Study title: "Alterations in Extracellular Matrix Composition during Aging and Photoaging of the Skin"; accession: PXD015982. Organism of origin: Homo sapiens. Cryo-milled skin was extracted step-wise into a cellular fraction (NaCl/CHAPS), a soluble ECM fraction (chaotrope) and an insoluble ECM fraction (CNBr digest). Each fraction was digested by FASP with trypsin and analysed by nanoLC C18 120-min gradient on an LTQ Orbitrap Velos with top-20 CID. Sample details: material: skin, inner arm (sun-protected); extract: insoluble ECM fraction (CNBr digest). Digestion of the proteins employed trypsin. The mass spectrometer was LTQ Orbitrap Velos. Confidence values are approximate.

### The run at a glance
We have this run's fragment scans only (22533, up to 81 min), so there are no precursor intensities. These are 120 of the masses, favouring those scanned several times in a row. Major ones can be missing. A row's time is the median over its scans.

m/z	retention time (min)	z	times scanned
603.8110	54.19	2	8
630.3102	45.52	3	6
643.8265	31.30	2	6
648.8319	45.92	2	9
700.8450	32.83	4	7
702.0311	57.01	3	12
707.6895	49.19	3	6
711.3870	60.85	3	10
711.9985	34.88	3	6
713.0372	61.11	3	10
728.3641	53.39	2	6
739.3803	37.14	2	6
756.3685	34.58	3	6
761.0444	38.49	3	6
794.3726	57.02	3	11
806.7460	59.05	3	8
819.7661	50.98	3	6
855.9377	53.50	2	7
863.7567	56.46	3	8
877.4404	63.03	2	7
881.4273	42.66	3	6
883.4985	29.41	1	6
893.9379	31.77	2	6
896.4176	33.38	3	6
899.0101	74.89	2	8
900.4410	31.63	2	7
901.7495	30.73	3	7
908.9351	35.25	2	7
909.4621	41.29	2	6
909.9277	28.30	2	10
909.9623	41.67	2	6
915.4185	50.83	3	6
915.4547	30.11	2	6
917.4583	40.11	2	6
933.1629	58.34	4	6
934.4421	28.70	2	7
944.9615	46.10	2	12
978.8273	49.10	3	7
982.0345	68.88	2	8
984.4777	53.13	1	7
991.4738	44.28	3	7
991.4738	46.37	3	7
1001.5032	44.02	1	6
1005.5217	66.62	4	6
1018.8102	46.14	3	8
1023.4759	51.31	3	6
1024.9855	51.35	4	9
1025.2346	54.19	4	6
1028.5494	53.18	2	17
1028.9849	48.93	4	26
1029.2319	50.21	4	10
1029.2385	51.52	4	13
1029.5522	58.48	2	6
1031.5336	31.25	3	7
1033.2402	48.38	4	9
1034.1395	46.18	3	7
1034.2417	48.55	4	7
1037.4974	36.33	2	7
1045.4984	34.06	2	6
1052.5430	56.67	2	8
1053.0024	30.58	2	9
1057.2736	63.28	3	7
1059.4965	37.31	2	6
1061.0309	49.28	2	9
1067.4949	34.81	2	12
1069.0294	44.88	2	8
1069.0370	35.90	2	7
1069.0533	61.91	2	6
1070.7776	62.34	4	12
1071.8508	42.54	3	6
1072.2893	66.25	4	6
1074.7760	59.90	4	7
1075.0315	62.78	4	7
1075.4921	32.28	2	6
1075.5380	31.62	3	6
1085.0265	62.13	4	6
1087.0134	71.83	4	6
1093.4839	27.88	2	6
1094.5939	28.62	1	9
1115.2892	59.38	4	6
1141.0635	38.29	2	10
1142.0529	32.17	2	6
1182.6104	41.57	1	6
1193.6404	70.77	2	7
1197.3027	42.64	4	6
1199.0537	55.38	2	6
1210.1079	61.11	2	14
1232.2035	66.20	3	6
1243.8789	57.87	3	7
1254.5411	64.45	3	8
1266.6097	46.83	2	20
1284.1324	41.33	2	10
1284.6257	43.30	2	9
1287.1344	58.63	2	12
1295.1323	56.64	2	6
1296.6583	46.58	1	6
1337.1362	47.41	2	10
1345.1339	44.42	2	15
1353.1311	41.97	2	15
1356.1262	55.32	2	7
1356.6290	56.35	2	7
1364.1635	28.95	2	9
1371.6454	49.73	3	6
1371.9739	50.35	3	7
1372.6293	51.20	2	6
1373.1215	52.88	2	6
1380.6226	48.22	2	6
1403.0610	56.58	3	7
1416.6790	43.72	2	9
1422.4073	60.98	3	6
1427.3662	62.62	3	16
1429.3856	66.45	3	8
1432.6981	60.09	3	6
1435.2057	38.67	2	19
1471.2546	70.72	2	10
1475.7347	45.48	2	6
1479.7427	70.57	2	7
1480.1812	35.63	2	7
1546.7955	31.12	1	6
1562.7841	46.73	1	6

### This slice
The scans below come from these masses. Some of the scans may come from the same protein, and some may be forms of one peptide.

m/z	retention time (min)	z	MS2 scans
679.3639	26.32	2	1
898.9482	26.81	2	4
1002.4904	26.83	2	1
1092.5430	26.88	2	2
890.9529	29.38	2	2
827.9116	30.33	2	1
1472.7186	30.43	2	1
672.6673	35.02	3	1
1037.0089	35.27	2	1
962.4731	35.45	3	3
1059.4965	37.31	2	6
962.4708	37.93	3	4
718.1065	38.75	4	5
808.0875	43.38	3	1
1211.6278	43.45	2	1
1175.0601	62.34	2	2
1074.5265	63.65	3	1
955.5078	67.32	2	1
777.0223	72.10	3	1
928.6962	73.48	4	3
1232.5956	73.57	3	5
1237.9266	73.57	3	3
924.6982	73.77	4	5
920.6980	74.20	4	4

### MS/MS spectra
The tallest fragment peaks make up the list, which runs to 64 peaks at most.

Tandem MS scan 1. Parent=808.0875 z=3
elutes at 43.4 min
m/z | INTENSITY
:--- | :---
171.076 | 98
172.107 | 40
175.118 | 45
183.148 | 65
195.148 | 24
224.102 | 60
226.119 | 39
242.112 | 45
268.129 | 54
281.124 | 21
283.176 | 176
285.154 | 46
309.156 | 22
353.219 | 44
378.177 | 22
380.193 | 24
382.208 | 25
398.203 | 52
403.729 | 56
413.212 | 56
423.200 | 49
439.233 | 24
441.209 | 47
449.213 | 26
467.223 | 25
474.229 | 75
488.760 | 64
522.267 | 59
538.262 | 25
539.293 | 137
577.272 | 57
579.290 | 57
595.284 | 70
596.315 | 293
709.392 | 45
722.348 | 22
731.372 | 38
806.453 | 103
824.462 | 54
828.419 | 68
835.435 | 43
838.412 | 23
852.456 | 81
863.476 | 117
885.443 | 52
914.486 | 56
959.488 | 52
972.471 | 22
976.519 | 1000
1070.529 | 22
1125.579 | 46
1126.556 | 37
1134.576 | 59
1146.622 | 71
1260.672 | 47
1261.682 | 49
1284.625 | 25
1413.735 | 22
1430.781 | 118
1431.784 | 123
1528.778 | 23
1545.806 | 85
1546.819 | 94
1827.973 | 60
Explained peaks: 175.118: y1+ +R, 539.293: y5+, 596.315: y6+ +G, 709.392: y7+ +I, 806.453: y8+ +P, 403.729: y8++, 863.476: y9+ +G, 976.519: y10+ +P(ox), 488.760: y10++, 1146.622: y12+ +GL, 1260.672: y13+ +N, 1430.781: y15+ +GL, 1545.806: y16+ +D, 1827.973: y19+ +PGK, 914.486: y19++, 1134.576: y25++, 309.156: b4+, 467.223: b6+ +SA, 595.284: b8+ +GA, 439.233: b11++ +PGK, 522.267: y5-NH3+, 579.290: y6-NH3+, 959.488: y10-NH3+, 1413.735: y15-NH3+, 1528.778: y16-NH3+, 1125.579: y25-H2O++, 378.177: b5-H2O+, 449.213: b6-H2O+, 577.272: b8-H2O+, 171.076: int P(ox)G, 224.102: int PGS-H2O, 226.119: int GAP, 242.112: int PGS, 268.129: int P(ox)GP, 283.176: int PGK, 285.154: int GLN, 398.203: int PGKD, 441.209: int PGSAGA, 1261.682: y13+ 13C, 1431.784: y15+ 13C, 1546.819: y16+ 13C
Proposed peptide: GPPGSAGAPGKDGLNGLP(ox)GPIGPP(ox)GPR (confidence 0.65)

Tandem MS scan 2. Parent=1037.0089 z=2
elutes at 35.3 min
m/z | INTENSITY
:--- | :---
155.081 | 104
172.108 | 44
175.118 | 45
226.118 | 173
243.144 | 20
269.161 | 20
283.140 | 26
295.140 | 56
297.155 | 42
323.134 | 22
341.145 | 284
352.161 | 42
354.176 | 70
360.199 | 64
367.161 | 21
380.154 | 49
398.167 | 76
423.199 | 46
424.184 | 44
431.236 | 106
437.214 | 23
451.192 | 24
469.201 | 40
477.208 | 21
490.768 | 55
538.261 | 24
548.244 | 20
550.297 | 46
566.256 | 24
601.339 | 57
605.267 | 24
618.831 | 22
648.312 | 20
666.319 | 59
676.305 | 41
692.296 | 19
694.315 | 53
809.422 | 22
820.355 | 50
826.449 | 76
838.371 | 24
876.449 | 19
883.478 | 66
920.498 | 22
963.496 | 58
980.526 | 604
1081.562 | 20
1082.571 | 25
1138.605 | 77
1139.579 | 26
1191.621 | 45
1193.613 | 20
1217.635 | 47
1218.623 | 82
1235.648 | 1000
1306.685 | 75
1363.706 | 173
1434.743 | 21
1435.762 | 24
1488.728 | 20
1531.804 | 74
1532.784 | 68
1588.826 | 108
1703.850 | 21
Explained peaks: 175.118: y1+ +R, 360.199: y3+ +GQ, 431.236: y4+ +A, 601.339: y6+ +GI, 826.449: y8+ +PQ, 883.478: y9+ +G, 980.526: y10+ +P, 1081.562: y11+ +T, 1138.605: y12+ +G, 1235.648: y13+ +P, 1306.685: y14+ +A, 1363.706: y15+ +G, 1434.743: y16+ +A, 1531.804: y17+ +P, 1588.826: y18+ +G, 1703.850: y19+ +D, 838.371: b11+, 809.422: y8-NH3+, 963.496: y10-NH3+, 1217.635: y13-H2O+, 1218.623: y13-NH3+, 352.161: b5-H2O+, 692.296: b9-H2O+, 820.355: b11-H2O+, 155.081: int PG, 226.118: int PQ, 283.140: int GPQ, 297.155: int PAGA, 341.145: int PGAD, 398.167: int PGADG, 437.214: int PGPQG, 550.297: int PGPQGI, 1082.571: y11+ 13C
Proposed peptide: GSPGADGPAGAPGTPGPQGIAGQR (confidence 0.99)

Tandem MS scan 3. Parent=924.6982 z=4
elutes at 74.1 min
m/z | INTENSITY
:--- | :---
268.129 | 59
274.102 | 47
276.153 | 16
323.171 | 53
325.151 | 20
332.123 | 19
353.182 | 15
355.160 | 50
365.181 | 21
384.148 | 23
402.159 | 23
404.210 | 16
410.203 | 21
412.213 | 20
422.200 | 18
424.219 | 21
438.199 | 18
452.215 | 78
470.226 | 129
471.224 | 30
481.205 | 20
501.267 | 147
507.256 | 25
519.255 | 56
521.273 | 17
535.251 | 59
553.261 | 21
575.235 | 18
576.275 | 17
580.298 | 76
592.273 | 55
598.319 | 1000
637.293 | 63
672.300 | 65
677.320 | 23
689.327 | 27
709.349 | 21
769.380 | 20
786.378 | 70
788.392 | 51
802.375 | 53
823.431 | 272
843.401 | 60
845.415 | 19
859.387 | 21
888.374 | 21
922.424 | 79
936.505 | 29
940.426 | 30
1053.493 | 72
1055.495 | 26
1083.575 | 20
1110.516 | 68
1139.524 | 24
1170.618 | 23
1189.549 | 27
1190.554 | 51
Explained peaks: 276.153: y2+ +EK, 404.210: y3+ +Q, 501.267: y4+ +P, 598.319: y5+ +P, 823.431: y7+ +PQ, 412.213: y7++, 936.505: y8+ +L, 1083.575: y9+ +F, 1170.618: y10+ +S, 274.102: b3+ +TGD, 402.159: b5+ +AG, 922.424: b11+, 1189.549: b14+ +P(ox)PG, 580.298: y5-H2O+, 709.349: y6-NH3+, 845.415: y15-H2O++, 384.148: b5-H2O+, 481.205: b6-H2O+, 637.293: b8-H2O+, 268.129: int GPP(ox), 323.171: int PQP, 325.151: int GPP(ox)G, 353.182: int PPSA, 355.160: int PQE, 365.181: int P(ox)PGP, 410.203: int PPSAG, 422.200: int PGPP(ox)G, 438.199: int P(ox)GP(ox)PG, 452.215: int PPQE, 519.255: int P(ox)PGPPG, 521.273: int PVGPP(ox)G, 535.251: int PP(ox)GP(ox)PG, 677.320: int PQPPQE
Proposed peptide: TGDAGPVGPP(ox)GP(ox)PGPPGPP(ox)GPPSAGFDFSFLPQPPQEK (confidence 0.35)

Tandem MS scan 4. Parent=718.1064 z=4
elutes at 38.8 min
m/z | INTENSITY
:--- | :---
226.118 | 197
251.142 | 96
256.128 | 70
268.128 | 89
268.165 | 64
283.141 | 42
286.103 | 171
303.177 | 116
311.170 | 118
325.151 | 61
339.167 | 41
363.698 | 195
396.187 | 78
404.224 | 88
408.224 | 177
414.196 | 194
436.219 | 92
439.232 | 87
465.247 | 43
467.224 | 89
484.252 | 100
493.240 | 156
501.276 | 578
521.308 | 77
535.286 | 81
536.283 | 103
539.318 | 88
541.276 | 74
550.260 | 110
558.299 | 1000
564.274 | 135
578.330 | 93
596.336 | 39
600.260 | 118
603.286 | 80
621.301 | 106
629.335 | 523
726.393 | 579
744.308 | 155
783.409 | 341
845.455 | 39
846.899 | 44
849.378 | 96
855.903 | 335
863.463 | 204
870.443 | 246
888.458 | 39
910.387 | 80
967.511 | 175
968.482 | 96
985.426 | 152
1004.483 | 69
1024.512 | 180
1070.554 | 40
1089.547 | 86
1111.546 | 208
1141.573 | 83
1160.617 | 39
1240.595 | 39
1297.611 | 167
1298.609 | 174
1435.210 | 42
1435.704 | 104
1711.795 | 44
Explained peaks: 303.177: y3+ +GAR, 404.224: y4+ +T, 501.276: y5+ +P, 251.142: y5++, 558.299: y6+ +G, 629.335: y7+ +A, 726.393: y8+ +P, 363.698: y8++, 783.409: y9+ +G, 870.443: y10+ +S, 484.252: y11++ +P, 1024.512: y12+ +G, 1111.546: y13+ +S, 1240.595: y14+ +E, 1297.611: y15+ +G, 855.903: y19++, 539.318: b6+, 596.336: b7+ +G, 863.463: b10+ +PP(ox)G, 541.276: y6-NH3+, 846.899: y19-H2O++, 311.170: b4-H2O+, 408.224: b5-H2O+, 521.308: b6-H2O+, 578.330: b7-H2O+, 845.455: b10-H2O+, 1070.554: b13-H2O+, 1435.210: p++, 226.118: int GPA, 256.128: int TGP, 268.128: int GPP(ox), 268.165: int GPI, 283.141: int GPAG, 286.103: int P(ox)GD, 325.151: int GPP(ox)G, 339.167: int P(ox)GPA, 396.187: int P(ox)GPAG, 414.196: int P(ox)GDK, 436.219: int PP(ox)GPA, 467.224: int P(ox)GPAGA, 493.240: int PP(ox)GPAG, 535.286: int PIGPP(ox)G, 600.260: int P(ox)GDKGE, 1298.609: y15+ 13C, 1435.704: p++ 13C
Proposed peptide: GLTGPIGPP(ox)GPAGAP(ox)GDKGESGPSGPAGPTGAR (confidence 0.70)

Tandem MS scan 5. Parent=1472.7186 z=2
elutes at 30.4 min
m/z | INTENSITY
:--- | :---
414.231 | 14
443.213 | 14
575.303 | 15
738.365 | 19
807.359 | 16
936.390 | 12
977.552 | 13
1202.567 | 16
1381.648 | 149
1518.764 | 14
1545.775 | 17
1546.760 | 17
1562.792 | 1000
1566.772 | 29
Explained peaks: no assignments
Proposed peptide: unidentified

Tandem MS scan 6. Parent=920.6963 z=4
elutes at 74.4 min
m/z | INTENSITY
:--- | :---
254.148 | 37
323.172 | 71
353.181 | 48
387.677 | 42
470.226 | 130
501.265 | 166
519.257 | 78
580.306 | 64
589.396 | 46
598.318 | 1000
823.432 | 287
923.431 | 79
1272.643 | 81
Explained peaks: no assignments
Proposed peptide: not identified

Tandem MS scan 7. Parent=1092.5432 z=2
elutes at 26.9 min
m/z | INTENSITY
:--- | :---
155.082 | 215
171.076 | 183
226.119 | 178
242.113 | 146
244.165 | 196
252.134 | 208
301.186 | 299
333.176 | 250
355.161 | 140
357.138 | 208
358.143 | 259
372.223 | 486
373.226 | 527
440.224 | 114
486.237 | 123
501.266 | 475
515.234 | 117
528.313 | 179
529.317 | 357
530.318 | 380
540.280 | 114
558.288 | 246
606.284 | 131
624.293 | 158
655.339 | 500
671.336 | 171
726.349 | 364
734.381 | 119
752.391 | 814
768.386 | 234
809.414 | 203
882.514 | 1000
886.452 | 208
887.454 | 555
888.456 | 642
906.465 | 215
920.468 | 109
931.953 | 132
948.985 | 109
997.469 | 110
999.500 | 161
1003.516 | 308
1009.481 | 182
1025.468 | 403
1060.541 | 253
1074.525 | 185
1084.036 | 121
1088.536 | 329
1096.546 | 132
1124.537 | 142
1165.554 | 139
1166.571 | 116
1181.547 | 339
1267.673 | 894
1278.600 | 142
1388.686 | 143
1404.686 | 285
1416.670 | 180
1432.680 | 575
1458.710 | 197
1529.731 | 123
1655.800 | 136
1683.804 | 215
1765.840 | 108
Explained peaks: 333.176: y3+ +GEK, 501.266: y5+ +PA, 558.288: y6+ +G, 655.339: y7+ +P, 752.391: y8+ +P, 809.414: y9+ +G, 906.465: y10+ +P, 1003.516: y11+ +P, 1060.541: y12+ +G, 1458.710: y16+, 920.468: y20++, 948.985: y21++ +G, 999.500: y22++ +T, 726.349: b8+, 1025.468: b11+ +P(ox)GE, 1124.537: b12+ +V, 1181.547: b13+ +G, 1278.600: b14+ +P, 1432.680: b16+ +PG, 1529.731: b17+ +P, 1683.804: b19+ +PG, 540.280: y6-H2O+, 734.381: y8-H2O+, 888.456: y10-H2O+, 997.469: a11+, 1404.686: a16+, 1655.800: a19+, 155.082: int GP, 171.076: int P(ox)G, 226.119: int GPA, 252.134: int GPP, 355.161: int PAGE
Proposed peptide: GETGPAGRP(ox)GEVGPPGPPGPAGEK (confidence 0.40)

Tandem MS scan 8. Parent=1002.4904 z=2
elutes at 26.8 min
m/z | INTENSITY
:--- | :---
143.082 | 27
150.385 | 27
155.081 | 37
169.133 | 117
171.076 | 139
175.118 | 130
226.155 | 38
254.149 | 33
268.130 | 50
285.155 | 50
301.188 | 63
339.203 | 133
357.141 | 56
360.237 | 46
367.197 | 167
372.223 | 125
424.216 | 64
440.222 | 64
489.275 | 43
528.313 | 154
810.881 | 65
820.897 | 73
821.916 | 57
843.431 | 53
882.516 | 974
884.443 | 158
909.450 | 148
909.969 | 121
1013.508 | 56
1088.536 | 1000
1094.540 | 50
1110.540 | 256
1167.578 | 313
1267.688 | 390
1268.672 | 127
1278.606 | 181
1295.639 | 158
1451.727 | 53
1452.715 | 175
Explained peaks: 175.118: y1+ +R, 360.237: y3+ +GK, 489.275: y4+ +E, 843.431: y8+, 1013.508: y10+ +P(ox)G, 1110.540: y11+ +P, 1167.578: y12+ +G, 1295.639: y13+ +Q, 1451.727: y15+ +GV, 909.450: y19++, 357.141: b4+, 1278.606: y13-NH3+, 254.149: int GPV, 268.130: int P(ox)GP, 285.155: int GVQ, 367.197: int P(ox)GPV, 424.216: int P(ox)GPVG
Proposed peptide: GEP(ox)GPVGVQGPP(ox)GPAGEEGKR (confidence 0.75)

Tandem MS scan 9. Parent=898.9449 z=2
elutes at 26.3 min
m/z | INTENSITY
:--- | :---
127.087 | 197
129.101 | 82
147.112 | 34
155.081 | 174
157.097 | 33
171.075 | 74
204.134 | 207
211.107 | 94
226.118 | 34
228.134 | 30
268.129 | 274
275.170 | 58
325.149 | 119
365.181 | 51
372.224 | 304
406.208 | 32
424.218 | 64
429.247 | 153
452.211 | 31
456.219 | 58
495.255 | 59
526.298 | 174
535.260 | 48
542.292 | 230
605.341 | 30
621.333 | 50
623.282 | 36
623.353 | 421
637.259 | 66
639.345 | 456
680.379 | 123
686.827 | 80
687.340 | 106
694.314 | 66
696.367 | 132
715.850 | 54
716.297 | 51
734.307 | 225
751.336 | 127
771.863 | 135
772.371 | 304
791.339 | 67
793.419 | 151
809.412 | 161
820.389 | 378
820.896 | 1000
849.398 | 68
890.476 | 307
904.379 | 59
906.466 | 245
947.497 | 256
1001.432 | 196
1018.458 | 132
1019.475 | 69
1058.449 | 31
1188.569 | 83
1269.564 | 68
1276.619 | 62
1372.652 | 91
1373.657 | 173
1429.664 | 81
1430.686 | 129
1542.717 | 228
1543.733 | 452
Explained peaks: 147.112: y1+ +K, 204.134: y2+ +G, 275.170: y3+ +A, 372.224: y4+ +P, 429.247: y5+ +G, 542.292: y6+ +P(ox), 639.345: y7+ +P, 696.367: y8+ +G, 793.419: y9+ +P, 890.476: y10+ +P, 947.497: y11+ +G, 1276.619: y15+, 1373.657: y16+ +P, 687.340: y16++, 1430.686: y17+ +G, 715.850: y17++, 1543.733: y18+ +P(ox), 772.371: y18++, 820.896: y19++ +P, 157.097: b2+ +VG, 424.218: b5+ +PP(ox)G, 406.208: b5-H2O+, 129.101: a2+, 127.087: int GP-CO, 155.081: int GP, 171.075: int P(ox)G, 211.107: int PP(ox), 226.118: int AGP, 268.129: int GPP(ox), 325.149: int GPP(ox)G, 365.181: int PP(ox)GP, 452.211: int PP(ox)GPS
Proposed peptide: VGPP(ox)GPSGNAGPPGPP(ox)GPAGK (confidence 0.65) or VGPP(ox)GPSGNAGPP(ox)GPPGPAGK (confidence 0.05)

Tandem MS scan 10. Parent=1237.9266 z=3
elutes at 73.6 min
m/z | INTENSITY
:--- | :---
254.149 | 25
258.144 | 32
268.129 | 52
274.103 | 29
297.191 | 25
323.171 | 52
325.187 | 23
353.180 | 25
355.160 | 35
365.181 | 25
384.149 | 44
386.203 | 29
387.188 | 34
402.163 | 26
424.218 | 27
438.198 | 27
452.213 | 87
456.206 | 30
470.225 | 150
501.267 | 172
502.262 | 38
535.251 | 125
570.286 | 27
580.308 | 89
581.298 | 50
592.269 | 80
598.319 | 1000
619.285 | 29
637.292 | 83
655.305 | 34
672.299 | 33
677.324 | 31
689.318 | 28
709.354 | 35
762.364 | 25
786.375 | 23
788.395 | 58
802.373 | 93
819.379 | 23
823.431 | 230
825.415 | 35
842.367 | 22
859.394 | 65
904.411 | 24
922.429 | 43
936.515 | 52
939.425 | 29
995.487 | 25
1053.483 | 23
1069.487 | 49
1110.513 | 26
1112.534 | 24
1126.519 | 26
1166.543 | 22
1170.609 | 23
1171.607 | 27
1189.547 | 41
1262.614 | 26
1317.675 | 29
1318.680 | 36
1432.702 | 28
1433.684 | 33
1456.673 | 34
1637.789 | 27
Explained peaks: 501.267: y4+, 598.319: y5+ +P, 823.431: y7+ +PQ, 936.515: y8+ +L, 1170.609: y10+ +SF, 1317.675: y11+ +F, 1432.702: y12+ +D, 274.103: b3+ +TGD, 402.163: b5+ +AG, 655.305: b8+ +PVG, 922.429: b11+ +P(ox)PG, 1189.547: b14+ +P(ox)PG, 1456.673: b17+ +P(ox)PG, 258.144: y2-H2O+, 386.203: y3-H2O+, 387.188: y3-NH3+, 580.308: y5-H2O+, 581.298: y5-NH3+, 709.354: y6-NH3+, 384.149: b5-H2O+, 637.292: b8-H2O+, 904.411: b11-H2O+, 254.149: int GPV, 268.129: int GP(ox)P, 323.171: int PQP, 325.187: int AGPV, 353.180: int PPSA, 355.160: int PQE, 365.181: int PGP(ox)P, 452.213: int PPQE, 535.251: int P(ox)PGP(ox)PG, 677.324: int PQPPQE, 1171.607: y10+ 13C, 1318.680: y11+ 13C
Proposed peptide: TGDAGPVGP(ox)PGP(ox)PGP(ox)PGPP(ox)GPPSAGFDFSFLPQPPQEK (confidence 0.10) or TGDAGPVGPP(ox)GP(ox)PGP(ox)PGPPGP(ox)PSAGFDFSFLPQPPQEK (confidence 0.10) or TGDAGPVGP(ox)PGPP(ox)GP(ox)PGPPGP(ox)PSAGFDFSFLPQPPQEK (confidence 0.10) or TGDAGPVGP(ox)PGP(ox)PGPP(ox)GPPGP(ox)PSAGFDFSFLPQPPQEK (confidence 0.10)

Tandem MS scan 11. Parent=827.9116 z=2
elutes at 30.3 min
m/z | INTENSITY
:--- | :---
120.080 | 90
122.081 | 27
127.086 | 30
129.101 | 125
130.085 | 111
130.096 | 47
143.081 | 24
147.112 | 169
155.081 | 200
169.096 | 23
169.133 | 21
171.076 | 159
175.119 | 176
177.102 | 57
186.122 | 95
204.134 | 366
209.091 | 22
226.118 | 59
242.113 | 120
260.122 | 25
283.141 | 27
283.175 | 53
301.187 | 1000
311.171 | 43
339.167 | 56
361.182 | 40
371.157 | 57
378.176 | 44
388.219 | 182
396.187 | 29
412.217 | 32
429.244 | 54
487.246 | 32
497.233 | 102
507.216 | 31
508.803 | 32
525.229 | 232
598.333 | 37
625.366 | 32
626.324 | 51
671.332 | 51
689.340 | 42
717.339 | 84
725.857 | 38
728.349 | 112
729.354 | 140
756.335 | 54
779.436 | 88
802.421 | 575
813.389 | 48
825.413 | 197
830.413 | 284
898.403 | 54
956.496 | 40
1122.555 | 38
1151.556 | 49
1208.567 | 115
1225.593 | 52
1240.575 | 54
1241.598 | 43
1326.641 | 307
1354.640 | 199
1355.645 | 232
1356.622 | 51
Explained peaks: 147.112: y1+ +K, 204.134: y2+ +G, 301.187: y3+ +P, 487.246: y5+ +GE, 671.332: y7+ +PS, 728.349: y8+ +G, 825.413: y9+ +P, 717.339: b7+, 830.413: b8+ +L, 1225.593: b13+, 1354.640: b14+ +E, 129.101: y1-H2O+, 130.085: y1-NH3+, 186.122: y2-H2O+, 283.175: y3-H2O+, 412.217: y4-H2O+, 813.389: b8-NH3+, 1151.556: b12-NH3+, 1208.567: b13-NH3+, 689.340: a7+, 802.421: a8+, 1326.641: a14+, 127.086: int PG-CO, 143.081: int P(ox)G-CO, 155.081: int PG, 171.076: int P(ox)G, 242.113: int GPS, 339.167: int PGPS, 371.157: int PSGE, 396.187: int PGPSG, 525.229: int PGPSGE, 120.080: Imm-F, 1355.645: b14+ 13C
Proposed peptide: GERGFP(ox)GLPGPSGEPGK (confidence 0.65)

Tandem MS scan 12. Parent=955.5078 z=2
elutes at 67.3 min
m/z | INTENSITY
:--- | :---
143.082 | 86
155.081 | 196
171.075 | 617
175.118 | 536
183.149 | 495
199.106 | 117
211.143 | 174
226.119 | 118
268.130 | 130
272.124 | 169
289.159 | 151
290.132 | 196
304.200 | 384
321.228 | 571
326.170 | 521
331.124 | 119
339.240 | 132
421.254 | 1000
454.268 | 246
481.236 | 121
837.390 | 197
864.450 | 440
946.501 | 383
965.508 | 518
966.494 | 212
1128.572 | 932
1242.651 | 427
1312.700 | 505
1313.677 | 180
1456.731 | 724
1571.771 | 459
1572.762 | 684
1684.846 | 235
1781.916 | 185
Explained peaks: 175.118: y1+ +R, 421.254: y3+ +FV, 864.450: y8+, 965.508: y9+ +T, 1128.572: y10+ +Y, 1312.700: y12+ +AL, 1456.731: y14+ +GS, 1571.771: y15+ +D, 1684.846: y16+ +L, 1781.916: y17+ +P, 339.240: b3+ +KPL, 454.268: b4+ +D, 321.228: b3-H2O+, 946.501: p-H2O++, 183.149: int PL-CO, 211.143: int PL, 326.170: int PLD, 331.124: int DGSA, 1572.762: y15+ 13C
Proposed peptide: KPLDGSALYTGSALDFVR (confidence 0.99)

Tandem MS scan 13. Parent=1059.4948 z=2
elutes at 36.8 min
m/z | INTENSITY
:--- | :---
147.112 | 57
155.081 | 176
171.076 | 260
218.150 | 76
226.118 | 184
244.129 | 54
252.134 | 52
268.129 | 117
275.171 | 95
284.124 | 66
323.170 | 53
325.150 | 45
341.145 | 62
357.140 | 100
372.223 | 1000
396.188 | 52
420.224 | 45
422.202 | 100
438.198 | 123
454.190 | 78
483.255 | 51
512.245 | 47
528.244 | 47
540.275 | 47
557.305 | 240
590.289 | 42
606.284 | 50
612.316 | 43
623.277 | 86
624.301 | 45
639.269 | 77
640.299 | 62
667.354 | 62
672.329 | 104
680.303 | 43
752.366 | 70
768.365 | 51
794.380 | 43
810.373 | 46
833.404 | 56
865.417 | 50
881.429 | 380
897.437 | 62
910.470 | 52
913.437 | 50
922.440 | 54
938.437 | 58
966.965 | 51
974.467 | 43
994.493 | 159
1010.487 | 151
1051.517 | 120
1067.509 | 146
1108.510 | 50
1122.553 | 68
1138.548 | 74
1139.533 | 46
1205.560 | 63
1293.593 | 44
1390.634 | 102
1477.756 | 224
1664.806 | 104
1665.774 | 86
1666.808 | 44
Explained peaks: 147.112: y1+ +K, 218.150: y2+ +A, 275.171: y3+ +G, 372.223: y4+ +P, 557.305: y6+ +GQ, 672.329: y7+ +D, 913.437: y10+ +P(ox)GA, 1010.487: y11+ +P, 1067.509: y12+ +G, 1138.548: y13+ +A, 1664.806: y19+, 881.429: y20++ +P, 357.140: b4+, 454.190: b5+ +P, 1108.510: b13+, 1205.560: b14+ +P, 483.255: y5-NH3+, 540.275: y6-NH3+, 155.081: int GP, 171.076: int P(ox)G, 226.118: int QP, 252.134: int GPP, 268.129: int P(ox)GP, 323.170: int PGPA, 325.150: int GPP(ox)G, 420.224: int PPGPA, 422.202: int P(ox)GPPG
Proposed peptide: GEP(ox)GPPGPAGFAGPP(ox)GADGQPGAK (confidence 0.60) or GEPGPP(ox)GPAGFAGPP(ox)GADGQPGAK (confidence 0.05)

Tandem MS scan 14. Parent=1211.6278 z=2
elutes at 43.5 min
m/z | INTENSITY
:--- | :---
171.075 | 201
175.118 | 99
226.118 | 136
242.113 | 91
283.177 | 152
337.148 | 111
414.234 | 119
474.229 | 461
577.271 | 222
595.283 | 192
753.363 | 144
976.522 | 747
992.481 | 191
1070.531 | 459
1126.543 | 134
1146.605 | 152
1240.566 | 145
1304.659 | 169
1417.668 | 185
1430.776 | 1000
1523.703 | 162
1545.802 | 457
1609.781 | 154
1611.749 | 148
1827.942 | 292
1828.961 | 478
Explained peaks: 175.118: y1+ +R, 976.522: y10+, 1430.776: y15+, 1545.802: y16+ +D, 595.283: b8+, 992.481: b12+, 577.271: b8-H2O+, 171.075: int P(ox)G, 226.118: int GAP, 242.113: int PGS, 283.177: int PGK, 414.234: int KDGL
Proposed peptide: GPPGSAGAPGKDGLNGLP(ox)GPIGPP(ox)GPR (confidence 0.30)

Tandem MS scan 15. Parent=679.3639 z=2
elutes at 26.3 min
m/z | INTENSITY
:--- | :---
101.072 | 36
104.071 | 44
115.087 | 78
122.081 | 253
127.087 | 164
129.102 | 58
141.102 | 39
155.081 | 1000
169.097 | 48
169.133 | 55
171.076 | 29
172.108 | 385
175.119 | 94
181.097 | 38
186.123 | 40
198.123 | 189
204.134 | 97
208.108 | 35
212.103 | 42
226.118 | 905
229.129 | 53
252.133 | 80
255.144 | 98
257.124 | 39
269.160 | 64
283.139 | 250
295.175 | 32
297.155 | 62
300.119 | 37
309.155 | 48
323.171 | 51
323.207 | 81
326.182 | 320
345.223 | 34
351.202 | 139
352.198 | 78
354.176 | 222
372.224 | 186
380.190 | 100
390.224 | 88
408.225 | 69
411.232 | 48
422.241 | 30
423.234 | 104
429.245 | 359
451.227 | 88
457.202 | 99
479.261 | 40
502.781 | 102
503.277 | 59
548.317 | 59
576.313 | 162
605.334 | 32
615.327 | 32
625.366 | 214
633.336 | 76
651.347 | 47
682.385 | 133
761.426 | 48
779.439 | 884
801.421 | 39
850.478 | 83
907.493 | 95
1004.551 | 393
Explained peaks: 204.134: y2+ +GK, 372.224: y4+ +PA, 429.245: y5+ +G, 625.366: y7+ +PV, 682.385: y8+ +G, 779.439: y9+ +P, 390.224: y9++, 850.478: y10+ +A, 907.493: y11+ +G, 1004.551: y12+ +P, 502.781: y12++, 226.118: b3+ +GAP, 283.139: b4+ +G, 354.176: b5+ +A, 451.227: b6+ +P, 129.102: y1-H2O+, 186.123: y2-H2O+, 208.108: b3-H2O+, 101.072: a2+, 198.123: a3+, 255.144: a4+, 326.182: a5+, 423.234: a6+, 127.087: int PG-CO, 141.102: int AP-CO, 155.081: int PG, 169.097: int AP, 252.133: int PGP, 297.155: int APGA, 323.171: int PGAP, 351.202: int PGPV, 380.190: int PGAPG, 408.225: int PGPVG, 422.241: int PVGPA, 479.261: int PVGPAG
Proposed peptide: GAPGAPGAPGPVGPAGK (confidence 0.98)

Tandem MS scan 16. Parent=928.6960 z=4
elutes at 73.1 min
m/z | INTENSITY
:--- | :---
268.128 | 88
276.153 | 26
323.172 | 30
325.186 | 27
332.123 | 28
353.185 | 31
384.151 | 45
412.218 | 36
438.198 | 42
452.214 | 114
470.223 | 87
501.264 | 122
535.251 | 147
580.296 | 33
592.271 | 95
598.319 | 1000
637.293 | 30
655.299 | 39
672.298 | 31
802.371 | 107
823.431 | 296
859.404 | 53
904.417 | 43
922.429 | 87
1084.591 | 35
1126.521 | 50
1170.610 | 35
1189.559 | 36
Explained peaks: 276.153: y2+ +EK, 501.264: y4+ +PQ, 598.319: y5+ +P, 823.431: y7+ +PQ, 412.218: y7++, 1170.610: y10+ +SFL, 655.299: b8+, 922.429: b11+ +PP(ox)G, 1189.559: b14+ +P(ox)PG, 384.151: b5-H2O+, 637.293: b8-H2O+, 904.417: b11-H2O+, 268.128: int GPP(ox), 323.172: int PQP, 325.186: int AGPV, 438.198: int P(ox)GP(ox)PG, 452.214: int PPQE, 535.251: int PP(ox)GP(ox)PG
Proposed peptide: TGDAGPVGPP(ox)GP(ox)PGP(ox)P(ox)GPPGPPSAGFDFSFLPQPPQEK (confidence 0.10) or TGDAGPVGP(ox)PGPP(ox)GP(ox)P(ox)GPPGPPSAGFDFSFLPQPPQEK (confidence 0.10) or TGDAGPVGP(ox)PGP(ox)PGPP(ox)GPP(ox)GPPSAGFDFSFLPQPPQEK (confidence 0.10)

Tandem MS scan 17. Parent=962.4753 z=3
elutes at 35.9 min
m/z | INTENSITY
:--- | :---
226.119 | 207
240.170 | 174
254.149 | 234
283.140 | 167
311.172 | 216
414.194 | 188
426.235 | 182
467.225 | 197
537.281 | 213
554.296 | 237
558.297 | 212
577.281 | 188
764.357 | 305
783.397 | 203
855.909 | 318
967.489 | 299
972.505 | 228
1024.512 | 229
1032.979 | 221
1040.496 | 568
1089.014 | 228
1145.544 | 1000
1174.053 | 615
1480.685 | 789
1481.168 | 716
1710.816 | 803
Explained peaks: 558.297: y6+, 783.397: y9+ +GPA, 967.489: y11+ +PS, 1024.512: y12+ +G, 1710.816: y19+, 855.909: y19++, 1089.014: y25++, 1145.544: y26++ +P(ox), 1174.053: y27++ +G, 426.235: b5+, 254.149: b3-H2O+, 311.172: b4-H2O+, 226.119: int GPA, 283.140: int GPAG, 467.225: int P(ox)GPAGA
Proposed peptide: GLTGPIGP(ox)P(ox)GPAGAP(ox)GDKGESGPSGPAGPTGAR (confidence 0.25) or GLTGPIGPP(ox)GP(ox)AGAP(ox)GDKGESGPSGPAGPTGAR (confidence 0.10) or GLTGPIGP(ox)PGP(ox)AGAP(ox)GDKGESGPSGPAGPTGAR (confidence 0.05)

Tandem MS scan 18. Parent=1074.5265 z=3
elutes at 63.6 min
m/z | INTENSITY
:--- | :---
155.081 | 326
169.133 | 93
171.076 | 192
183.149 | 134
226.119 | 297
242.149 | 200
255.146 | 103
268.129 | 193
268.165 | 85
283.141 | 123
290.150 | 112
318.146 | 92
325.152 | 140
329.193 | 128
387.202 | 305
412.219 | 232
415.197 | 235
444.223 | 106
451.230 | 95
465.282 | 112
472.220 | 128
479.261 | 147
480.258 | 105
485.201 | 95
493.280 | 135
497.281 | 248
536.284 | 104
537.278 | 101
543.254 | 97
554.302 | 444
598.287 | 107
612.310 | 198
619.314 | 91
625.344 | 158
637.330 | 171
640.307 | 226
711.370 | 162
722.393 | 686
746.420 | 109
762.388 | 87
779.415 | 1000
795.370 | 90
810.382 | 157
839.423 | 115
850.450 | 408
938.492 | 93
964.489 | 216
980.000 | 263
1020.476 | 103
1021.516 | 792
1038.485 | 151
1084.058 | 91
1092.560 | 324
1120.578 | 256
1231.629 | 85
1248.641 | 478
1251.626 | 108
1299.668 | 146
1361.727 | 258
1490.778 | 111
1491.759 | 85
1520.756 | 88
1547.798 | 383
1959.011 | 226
Explained peaks: 444.223: y8++, 598.287: y12++, 268.165: b3+ +GLP, 1120.578: y11-H2O+
Proposed peptide: GLPGTPGTDGPKGASGPAGPPGAQ(deam)GPPGLQGMPGER (confidence 0.20) or GLPGTPGTDGPKGASGPAGPPGAQGPPGLQ(deam)GMPGER (confidence 0.10) or GLPGTPGTDGPKGASGPAGPPGAQGPPGLQGMPGER selected as M+1 (confidence 0.05)

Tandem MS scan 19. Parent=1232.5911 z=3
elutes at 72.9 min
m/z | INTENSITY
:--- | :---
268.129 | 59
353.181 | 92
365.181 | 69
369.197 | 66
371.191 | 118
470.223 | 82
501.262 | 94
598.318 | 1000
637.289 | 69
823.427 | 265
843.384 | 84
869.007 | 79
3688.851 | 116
Explained peaks: 501.262: y4+, 598.318: y5+ +P, 823.427: y7+ +PQ, 637.289: b8-H2O+, 268.129: int P(ox)GP, 353.181: int PPSA, 365.181: int PP(ox)GP
Proposed peptide: TGDAGPVGP(ox)P(ox)GPP(ox)GPPGPPGPPSAGFDFSFLPQPPQEK (confidence 0.10) or TGDAGPVGP(ox)P(ox)GPPGPPGPP(ox)GPPSAGFDFSFLPQPPQEK (confidence 0.10) or TGDAGPVGP(ox)P(ox)GPPGPP(ox)GPPGPPSAGFDFSFLPQPPQEK (confidence 0.10)

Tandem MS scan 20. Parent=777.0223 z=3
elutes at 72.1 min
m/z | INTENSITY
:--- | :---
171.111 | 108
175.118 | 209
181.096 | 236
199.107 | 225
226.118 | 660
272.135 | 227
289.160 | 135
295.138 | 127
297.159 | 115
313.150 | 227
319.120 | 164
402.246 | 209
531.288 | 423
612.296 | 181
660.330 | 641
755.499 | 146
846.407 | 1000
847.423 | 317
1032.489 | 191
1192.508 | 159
Explained peaks: 175.118: y1+ +R, 289.160: y2+ +N, 402.246: y3+ +I, 531.288: y4+ +E, 660.330: y5+ +E, 846.407: y6+ +W, 1032.489: y7+ +W, 1192.508: y8+ +C(cam), 199.107: b2+ +PT, 272.135: y2-NH3+, 181.096: b2-H2O+, 171.111: a2+, 226.118: int PQ, 295.138: int PQS-H2O, 313.150: int PQS, 612.296: int PQSLGE
Proposed peptide: PTPQSLGEPTEC(cam)WWEEINR (confidence 0.99)

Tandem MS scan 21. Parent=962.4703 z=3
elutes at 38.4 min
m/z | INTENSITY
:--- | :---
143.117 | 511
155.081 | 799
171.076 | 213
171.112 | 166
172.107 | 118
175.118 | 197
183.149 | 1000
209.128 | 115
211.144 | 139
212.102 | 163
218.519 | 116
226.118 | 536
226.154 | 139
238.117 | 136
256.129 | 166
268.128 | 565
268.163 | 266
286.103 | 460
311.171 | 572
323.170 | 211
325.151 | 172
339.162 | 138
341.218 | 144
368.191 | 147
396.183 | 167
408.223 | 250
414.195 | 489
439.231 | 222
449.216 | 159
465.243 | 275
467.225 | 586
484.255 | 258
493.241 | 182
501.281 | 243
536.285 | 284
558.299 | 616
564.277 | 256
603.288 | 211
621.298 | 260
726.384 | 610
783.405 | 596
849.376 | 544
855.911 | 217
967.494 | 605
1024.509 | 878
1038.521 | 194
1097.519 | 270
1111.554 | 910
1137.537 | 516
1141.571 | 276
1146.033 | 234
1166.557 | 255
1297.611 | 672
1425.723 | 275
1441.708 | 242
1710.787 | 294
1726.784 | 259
Explained peaks: 175.118: y1+ +R, 501.281: y5+, 558.299: y6+ +G, 726.384: y8+ +PA, 783.405: y9+ +G, 967.494: y11+ +PS, 484.255: y11++, 1024.509: y12+ +G, 1111.554: y13+ +S, 1297.611: y15+ +GE, 1425.723: y16+ +K, 1710.787: y19+ +P(ox)GD, 855.911: y19++, 1137.537: y26++, 171.112: b2+ +GL, 311.171: b4-H2O+, 143.117: a2+, 155.081: int GP, 171.076: int GP(ox), 226.118: int GPA, 238.117: int GPT-H2O, 256.129: int GPT, 268.128: int GPP(ox), 268.163: int IGP, 286.103: int P(ox)GD, 323.170: int PAGP, 325.151: int GPP(ox)G, 414.195: int P(ox)GDK, 467.225: int P(ox)GPAGA, 493.241: int PP(ox)GPAG
Proposed peptide: GLTGP(ox)IGPP(ox)GPAGAP(ox)GDKGESGPSGPAGPTGAR (confidence 0.20) or GLTGPIGP(ox)P(ox)GPAGAP(ox)GDKGESGPSGPAGPTGAR (confidence 0.05) or GLTGPIGPP(ox)GP(ox)AGAP(ox)GDKGESGPSGPAGPTGAR (confidence 0.05)

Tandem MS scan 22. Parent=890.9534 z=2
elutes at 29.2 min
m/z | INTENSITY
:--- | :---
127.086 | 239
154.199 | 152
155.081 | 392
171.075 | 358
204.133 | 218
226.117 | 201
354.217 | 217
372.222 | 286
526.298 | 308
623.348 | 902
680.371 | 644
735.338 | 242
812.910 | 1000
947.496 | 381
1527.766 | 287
Explained peaks: 204.133: y2+ +GK, 372.222: y4+ +PA, 526.298: y6+ +PG, 623.348: y7+ +P, 680.371: y8+ +G, 947.496: y11+ +GPP(ox), 1527.766: y18+, 812.910: y19++ +P, 127.086: int GP-CO, 155.081: int GP, 171.075: int P(ox)G, 226.117: int AGP
Proposed peptide: VGPPGPSGNAGPP(ox)GPPGPAGK (confidence 0.35)

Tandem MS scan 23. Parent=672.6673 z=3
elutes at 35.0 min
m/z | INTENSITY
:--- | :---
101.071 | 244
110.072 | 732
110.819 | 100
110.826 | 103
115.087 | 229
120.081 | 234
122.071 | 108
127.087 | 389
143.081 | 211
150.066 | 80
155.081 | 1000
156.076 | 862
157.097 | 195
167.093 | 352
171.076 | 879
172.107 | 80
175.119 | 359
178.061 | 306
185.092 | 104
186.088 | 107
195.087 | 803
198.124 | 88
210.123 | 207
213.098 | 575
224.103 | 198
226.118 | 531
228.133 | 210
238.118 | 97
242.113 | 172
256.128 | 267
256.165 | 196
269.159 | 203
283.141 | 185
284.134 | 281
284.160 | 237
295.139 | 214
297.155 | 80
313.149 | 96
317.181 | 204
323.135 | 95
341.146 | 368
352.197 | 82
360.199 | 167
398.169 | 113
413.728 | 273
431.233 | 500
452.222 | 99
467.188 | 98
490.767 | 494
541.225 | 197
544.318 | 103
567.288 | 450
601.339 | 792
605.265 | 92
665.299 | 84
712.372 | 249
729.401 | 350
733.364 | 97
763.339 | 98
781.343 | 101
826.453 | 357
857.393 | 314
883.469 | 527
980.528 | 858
Relative to scan 2, the neutral mass is about 57.02 Da lighter. Shared peaks include scan 2's y1+, y3+, y4+, y6+, y8+, y9+ and y10+. Shifted by that mass: that scan's b11+ to 781.343 (b10+ here).
Explained peaks: 175.119: y1+ +R, 360.199: y3+ +GQ, 431.233: y4+ +A, 544.318: y5+ +I, 601.339: y6+ +G, 729.401: y7+ +Q, 826.453: y8+ +P, 413.728: y8++, 883.469: y9+ +G, 980.528: y10+ +P, 490.767: y10++, 185.092: b2+ +SP, 242.113: b3+ +G, 313.149: b4+ +A, 781.343: b10+, 712.372: y7-NH3+, 224.103: b3-H2O+, 295.139: b4-H2O+, 467.188: b6-H2O+, 763.339: b10-H2O+, 157.097: a2+, 226.118: int PGA, 238.118: int PGT-H2O, 256.128: int PGT, 283.141: int GPQ, 297.155: int PAGA, 341.146: int PGAD, 398.169: int PGADG, 101.071: Imm-Q
Proposed peptide: SPGADGPAGAPGTPGPQGIAGQR (confidence 0.99)

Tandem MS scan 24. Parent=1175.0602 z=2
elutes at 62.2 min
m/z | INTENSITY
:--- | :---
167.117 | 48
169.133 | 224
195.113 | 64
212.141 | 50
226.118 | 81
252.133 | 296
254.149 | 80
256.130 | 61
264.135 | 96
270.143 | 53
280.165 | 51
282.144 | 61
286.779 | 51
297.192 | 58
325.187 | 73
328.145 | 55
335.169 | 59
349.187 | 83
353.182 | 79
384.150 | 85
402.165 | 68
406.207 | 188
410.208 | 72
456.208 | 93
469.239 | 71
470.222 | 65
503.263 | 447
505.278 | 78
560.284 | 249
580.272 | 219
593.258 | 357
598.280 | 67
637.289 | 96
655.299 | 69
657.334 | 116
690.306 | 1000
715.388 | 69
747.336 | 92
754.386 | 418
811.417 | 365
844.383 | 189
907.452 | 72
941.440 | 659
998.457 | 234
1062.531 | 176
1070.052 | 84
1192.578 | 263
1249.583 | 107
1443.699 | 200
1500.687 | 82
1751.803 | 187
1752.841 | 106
Explained peaks: 593.258: y6+, 690.306: y7+ +P, 747.336: y8+ +G, 844.383: y9+ +P, 941.440: y10+ +P, 998.457: y11+ +G, 1192.578: y13+ +PP, 1249.583: y14+ +G, 1443.699: y16+ +PP, 1500.687: y17+ +G, 402.165: b5+, 598.280: b7+ +PV, 655.299: b8+ +G, 384.150: b5-H2O+, 580.272: b7-H2O+, 637.289: b8-H2O+, 167.117: int PP-CO, 195.113: int PP, 226.118: int AGP, 252.133: int GPP, 254.149: int GPV, 256.130: int PSA, 264.135: int PPS-H2O, 282.144: int PPS, 325.187: int AGPV, 349.187: int PPGP, 353.182: int PPSA, 406.207: int PGPPG, 503.263: int PPGPPG, 505.278: int PVGPPG
Proposed peptide: TGDAGPVGPPGPPGPPGPPGPPSAGFD (confidence 0.99)

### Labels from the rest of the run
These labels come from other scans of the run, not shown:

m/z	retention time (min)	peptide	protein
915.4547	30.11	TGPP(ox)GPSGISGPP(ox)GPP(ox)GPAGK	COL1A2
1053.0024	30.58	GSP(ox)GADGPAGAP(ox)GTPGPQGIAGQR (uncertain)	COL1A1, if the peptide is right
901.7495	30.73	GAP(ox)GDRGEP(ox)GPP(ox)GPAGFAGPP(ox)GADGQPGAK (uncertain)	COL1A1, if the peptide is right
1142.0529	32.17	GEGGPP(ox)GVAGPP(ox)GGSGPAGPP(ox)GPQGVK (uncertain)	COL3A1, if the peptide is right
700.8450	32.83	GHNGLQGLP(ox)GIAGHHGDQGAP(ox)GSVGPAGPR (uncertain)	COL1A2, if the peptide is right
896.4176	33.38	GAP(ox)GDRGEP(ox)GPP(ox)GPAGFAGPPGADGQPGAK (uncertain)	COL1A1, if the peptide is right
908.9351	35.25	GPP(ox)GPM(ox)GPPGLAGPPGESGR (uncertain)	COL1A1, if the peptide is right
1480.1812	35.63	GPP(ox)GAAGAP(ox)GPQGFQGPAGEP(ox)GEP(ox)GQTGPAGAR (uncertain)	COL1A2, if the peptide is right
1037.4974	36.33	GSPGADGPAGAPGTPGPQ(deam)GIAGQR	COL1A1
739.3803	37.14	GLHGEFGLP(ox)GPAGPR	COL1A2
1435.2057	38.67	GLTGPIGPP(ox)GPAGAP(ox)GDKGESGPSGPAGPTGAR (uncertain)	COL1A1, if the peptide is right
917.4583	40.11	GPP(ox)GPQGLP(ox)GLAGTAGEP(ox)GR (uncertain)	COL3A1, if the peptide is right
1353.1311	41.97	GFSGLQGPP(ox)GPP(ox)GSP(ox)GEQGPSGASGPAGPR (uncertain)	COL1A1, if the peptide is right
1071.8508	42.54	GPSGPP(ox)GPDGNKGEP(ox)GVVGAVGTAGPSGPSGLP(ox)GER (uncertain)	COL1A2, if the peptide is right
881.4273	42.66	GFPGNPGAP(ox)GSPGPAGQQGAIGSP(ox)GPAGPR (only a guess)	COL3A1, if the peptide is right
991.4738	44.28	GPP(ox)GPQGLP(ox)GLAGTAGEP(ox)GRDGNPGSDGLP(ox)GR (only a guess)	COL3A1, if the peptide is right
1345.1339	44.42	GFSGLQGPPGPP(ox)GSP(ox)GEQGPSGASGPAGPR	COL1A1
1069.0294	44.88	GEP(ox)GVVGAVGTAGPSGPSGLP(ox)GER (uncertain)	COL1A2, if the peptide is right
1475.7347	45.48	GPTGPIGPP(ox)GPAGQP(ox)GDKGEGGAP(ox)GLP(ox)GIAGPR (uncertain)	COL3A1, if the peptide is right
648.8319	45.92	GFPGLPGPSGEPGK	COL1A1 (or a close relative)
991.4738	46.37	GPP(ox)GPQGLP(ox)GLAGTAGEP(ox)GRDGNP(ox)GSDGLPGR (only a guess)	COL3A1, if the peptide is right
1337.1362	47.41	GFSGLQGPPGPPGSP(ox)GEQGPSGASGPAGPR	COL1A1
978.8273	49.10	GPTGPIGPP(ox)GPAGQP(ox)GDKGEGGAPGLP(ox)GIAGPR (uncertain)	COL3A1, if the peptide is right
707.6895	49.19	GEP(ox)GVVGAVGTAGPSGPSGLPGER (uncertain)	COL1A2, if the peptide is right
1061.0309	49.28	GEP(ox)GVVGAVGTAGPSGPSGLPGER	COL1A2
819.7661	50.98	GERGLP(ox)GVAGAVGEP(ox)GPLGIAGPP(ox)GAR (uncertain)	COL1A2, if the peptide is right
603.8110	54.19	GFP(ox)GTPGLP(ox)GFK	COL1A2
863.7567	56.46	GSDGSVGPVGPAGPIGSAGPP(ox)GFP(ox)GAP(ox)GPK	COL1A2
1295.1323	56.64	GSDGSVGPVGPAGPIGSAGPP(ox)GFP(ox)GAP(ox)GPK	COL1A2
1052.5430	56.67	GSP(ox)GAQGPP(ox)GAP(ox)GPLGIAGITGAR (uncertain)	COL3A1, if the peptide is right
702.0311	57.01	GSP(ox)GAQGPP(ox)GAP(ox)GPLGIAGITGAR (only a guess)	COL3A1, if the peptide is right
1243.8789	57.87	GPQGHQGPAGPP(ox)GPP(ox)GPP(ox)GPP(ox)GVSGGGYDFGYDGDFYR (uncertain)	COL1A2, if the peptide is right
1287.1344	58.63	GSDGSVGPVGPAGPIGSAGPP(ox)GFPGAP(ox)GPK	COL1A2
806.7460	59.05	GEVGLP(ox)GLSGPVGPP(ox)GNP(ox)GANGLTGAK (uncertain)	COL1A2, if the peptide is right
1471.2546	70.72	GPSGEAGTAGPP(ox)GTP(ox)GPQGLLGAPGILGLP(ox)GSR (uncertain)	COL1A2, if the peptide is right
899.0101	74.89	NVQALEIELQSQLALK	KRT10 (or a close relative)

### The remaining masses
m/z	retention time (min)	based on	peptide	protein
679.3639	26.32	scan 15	GAPGAPGAPGPVGPAGK	COL1A1
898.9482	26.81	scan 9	VGPP(ox)GPSGNAGPPGPP(ox)GPAGK (uncertain)	COL1A1, if the peptide is right
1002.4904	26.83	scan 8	GEP(ox)GPVGVQGPP(ox)GPAGEEGKR (uncertain)	COL1A1, if the peptide is right
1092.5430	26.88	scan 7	GETGPAGRP(ox)GEVGPPGPPGPAGEK (only a guess)	COL1A1, if the peptide is right
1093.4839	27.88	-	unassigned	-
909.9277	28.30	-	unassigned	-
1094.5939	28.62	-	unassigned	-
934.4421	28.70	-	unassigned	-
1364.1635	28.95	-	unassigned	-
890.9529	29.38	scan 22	VGPPGPSGNAGPP(ox)GPPGPAGK (only a guess)	COL1A1, if the peptide is right
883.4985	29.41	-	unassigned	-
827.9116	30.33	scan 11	GERGFP(ox)GLPGPSGEPGK (uncertain)	COL1A1 (or a close relative), if the peptide is right
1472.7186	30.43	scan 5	unassigned	-
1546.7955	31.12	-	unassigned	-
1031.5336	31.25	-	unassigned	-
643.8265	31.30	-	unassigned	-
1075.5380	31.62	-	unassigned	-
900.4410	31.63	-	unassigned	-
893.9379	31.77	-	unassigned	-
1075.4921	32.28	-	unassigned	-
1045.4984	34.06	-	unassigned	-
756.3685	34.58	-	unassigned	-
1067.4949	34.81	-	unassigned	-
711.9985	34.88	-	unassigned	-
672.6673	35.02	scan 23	SPGADGPAGAPGTPGPQGIAGQR	COL1A1
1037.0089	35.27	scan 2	GSPGADGPAGAPGTPGPQGIAGQR	COL1A1
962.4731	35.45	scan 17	GLTGPIGP(ox)P(ox)GPAGAP(ox)GDKGESGPSGPAGPTGAR (only a guess)	COL1A1, if the peptide is right
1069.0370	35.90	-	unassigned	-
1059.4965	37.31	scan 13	GEP(ox)GPPGPAGFAGPP(ox)GADGQPGAK (uncertain)	COL1A1, if the peptide is right
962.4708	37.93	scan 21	GLTGP(ox)IGPP(ox)GPAGAP(ox)GDKGESGPSGPAGPTGAR (only a guess)	COL1A1, if the peptide is right
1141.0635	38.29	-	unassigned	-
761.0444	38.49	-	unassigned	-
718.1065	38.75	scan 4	GLTGPIGPP(ox)GPAGAP(ox)GDKGESGPSGPAGPTGAR (uncertain)	COL1A1, if the peptide is right
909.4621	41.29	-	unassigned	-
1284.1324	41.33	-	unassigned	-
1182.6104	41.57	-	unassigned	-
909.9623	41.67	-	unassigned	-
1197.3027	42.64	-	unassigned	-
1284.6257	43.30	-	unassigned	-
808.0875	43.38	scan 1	GPPGSAGAPGKDGLNGLP(ox)GPIGPP(ox)GPR (uncertain)	COL1A1, if the peptide is right
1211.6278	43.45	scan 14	GPPGSAGAPGKDGLNGLP(ox)GPIGPP(ox)GPR (only a guess)	COL1A1, if the peptide is right
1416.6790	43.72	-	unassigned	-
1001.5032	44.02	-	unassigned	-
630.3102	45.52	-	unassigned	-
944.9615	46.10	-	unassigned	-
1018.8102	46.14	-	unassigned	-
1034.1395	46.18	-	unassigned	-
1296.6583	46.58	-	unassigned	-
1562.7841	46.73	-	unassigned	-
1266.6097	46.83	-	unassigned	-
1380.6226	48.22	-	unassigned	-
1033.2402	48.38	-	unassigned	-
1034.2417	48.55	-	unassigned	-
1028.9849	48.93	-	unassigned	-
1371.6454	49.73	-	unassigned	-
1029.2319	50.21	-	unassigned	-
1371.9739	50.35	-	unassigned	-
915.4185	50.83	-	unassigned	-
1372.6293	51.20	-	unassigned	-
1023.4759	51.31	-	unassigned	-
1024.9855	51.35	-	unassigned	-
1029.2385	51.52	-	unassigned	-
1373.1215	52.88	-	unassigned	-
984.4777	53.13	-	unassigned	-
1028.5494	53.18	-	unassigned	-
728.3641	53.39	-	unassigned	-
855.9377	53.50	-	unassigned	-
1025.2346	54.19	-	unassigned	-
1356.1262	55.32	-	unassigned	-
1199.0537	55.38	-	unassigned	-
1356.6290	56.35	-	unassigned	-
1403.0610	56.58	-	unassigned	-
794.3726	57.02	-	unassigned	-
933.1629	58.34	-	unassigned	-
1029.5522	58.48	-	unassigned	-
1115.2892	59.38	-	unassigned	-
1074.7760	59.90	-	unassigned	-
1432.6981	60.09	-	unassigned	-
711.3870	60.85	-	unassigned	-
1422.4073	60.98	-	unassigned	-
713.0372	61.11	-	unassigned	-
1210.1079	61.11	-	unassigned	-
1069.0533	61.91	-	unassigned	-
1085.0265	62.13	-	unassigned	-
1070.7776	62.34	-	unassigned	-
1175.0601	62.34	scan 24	TGDAGPVGPPGPPGPPGPPGPPSAGFD	COL1A1
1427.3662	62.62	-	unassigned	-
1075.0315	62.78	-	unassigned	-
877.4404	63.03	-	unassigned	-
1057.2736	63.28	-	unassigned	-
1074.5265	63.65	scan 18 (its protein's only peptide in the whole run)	GLPGTPGTDGPKGASGPAGPPGAQ(deam)GPPGLQGMPGER (only a guess)	COL2A1, if the peptide is right (rests on one peptide)
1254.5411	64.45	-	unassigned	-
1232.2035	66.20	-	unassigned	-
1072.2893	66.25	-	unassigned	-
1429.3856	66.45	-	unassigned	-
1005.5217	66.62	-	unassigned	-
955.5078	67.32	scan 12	KPLDGSALYTGSALDFVR	COL6A3
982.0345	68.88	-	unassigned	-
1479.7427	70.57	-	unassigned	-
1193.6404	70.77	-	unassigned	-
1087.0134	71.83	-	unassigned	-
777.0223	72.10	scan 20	PTPQSLGEPTEC(cam)WWEEINR	DPT
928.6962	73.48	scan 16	TGDAGPVGPP(ox)GP(ox)PGP(ox)P(ox)GPPGPPSAGFDFSFLPQPPQEK (only a guess)	COL1A1, if the peptide is right
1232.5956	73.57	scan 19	TGDAGPVGP(ox)P(ox)GPP(ox)GPPGPPGPPSAGFDFSFLPQPPQEK (only a guess)	COL1A1, if the peptide is right
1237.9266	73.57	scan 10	TGDAGPVGP(ox)PGP(ox)PGP(ox)PGPP(ox)GPPSAGFDFSFLPQPPQEK (only a guess)	COL1A1, if the peptide is right
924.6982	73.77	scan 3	TGDAGPVGPP(ox)GP(ox)PGPPGPP(ox)GPPSAGFDFSFLPQPPQEK (only a guess)	COL1A1, if the peptide is right
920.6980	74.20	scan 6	unassigned	-

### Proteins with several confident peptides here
- Scans 2, 15, 23 and 24: 4 peptides of Collagen alpha-1(I) chain (COL1A1, P02452). These scans cover residues 935-958, 1046-1062 and 1171-1197 of its 1464 residues. Scans 1, 3, 4, 7, 8, 9, 10, 11, 13, 14, 16, 17, 19, 21 and 22 may belong here too.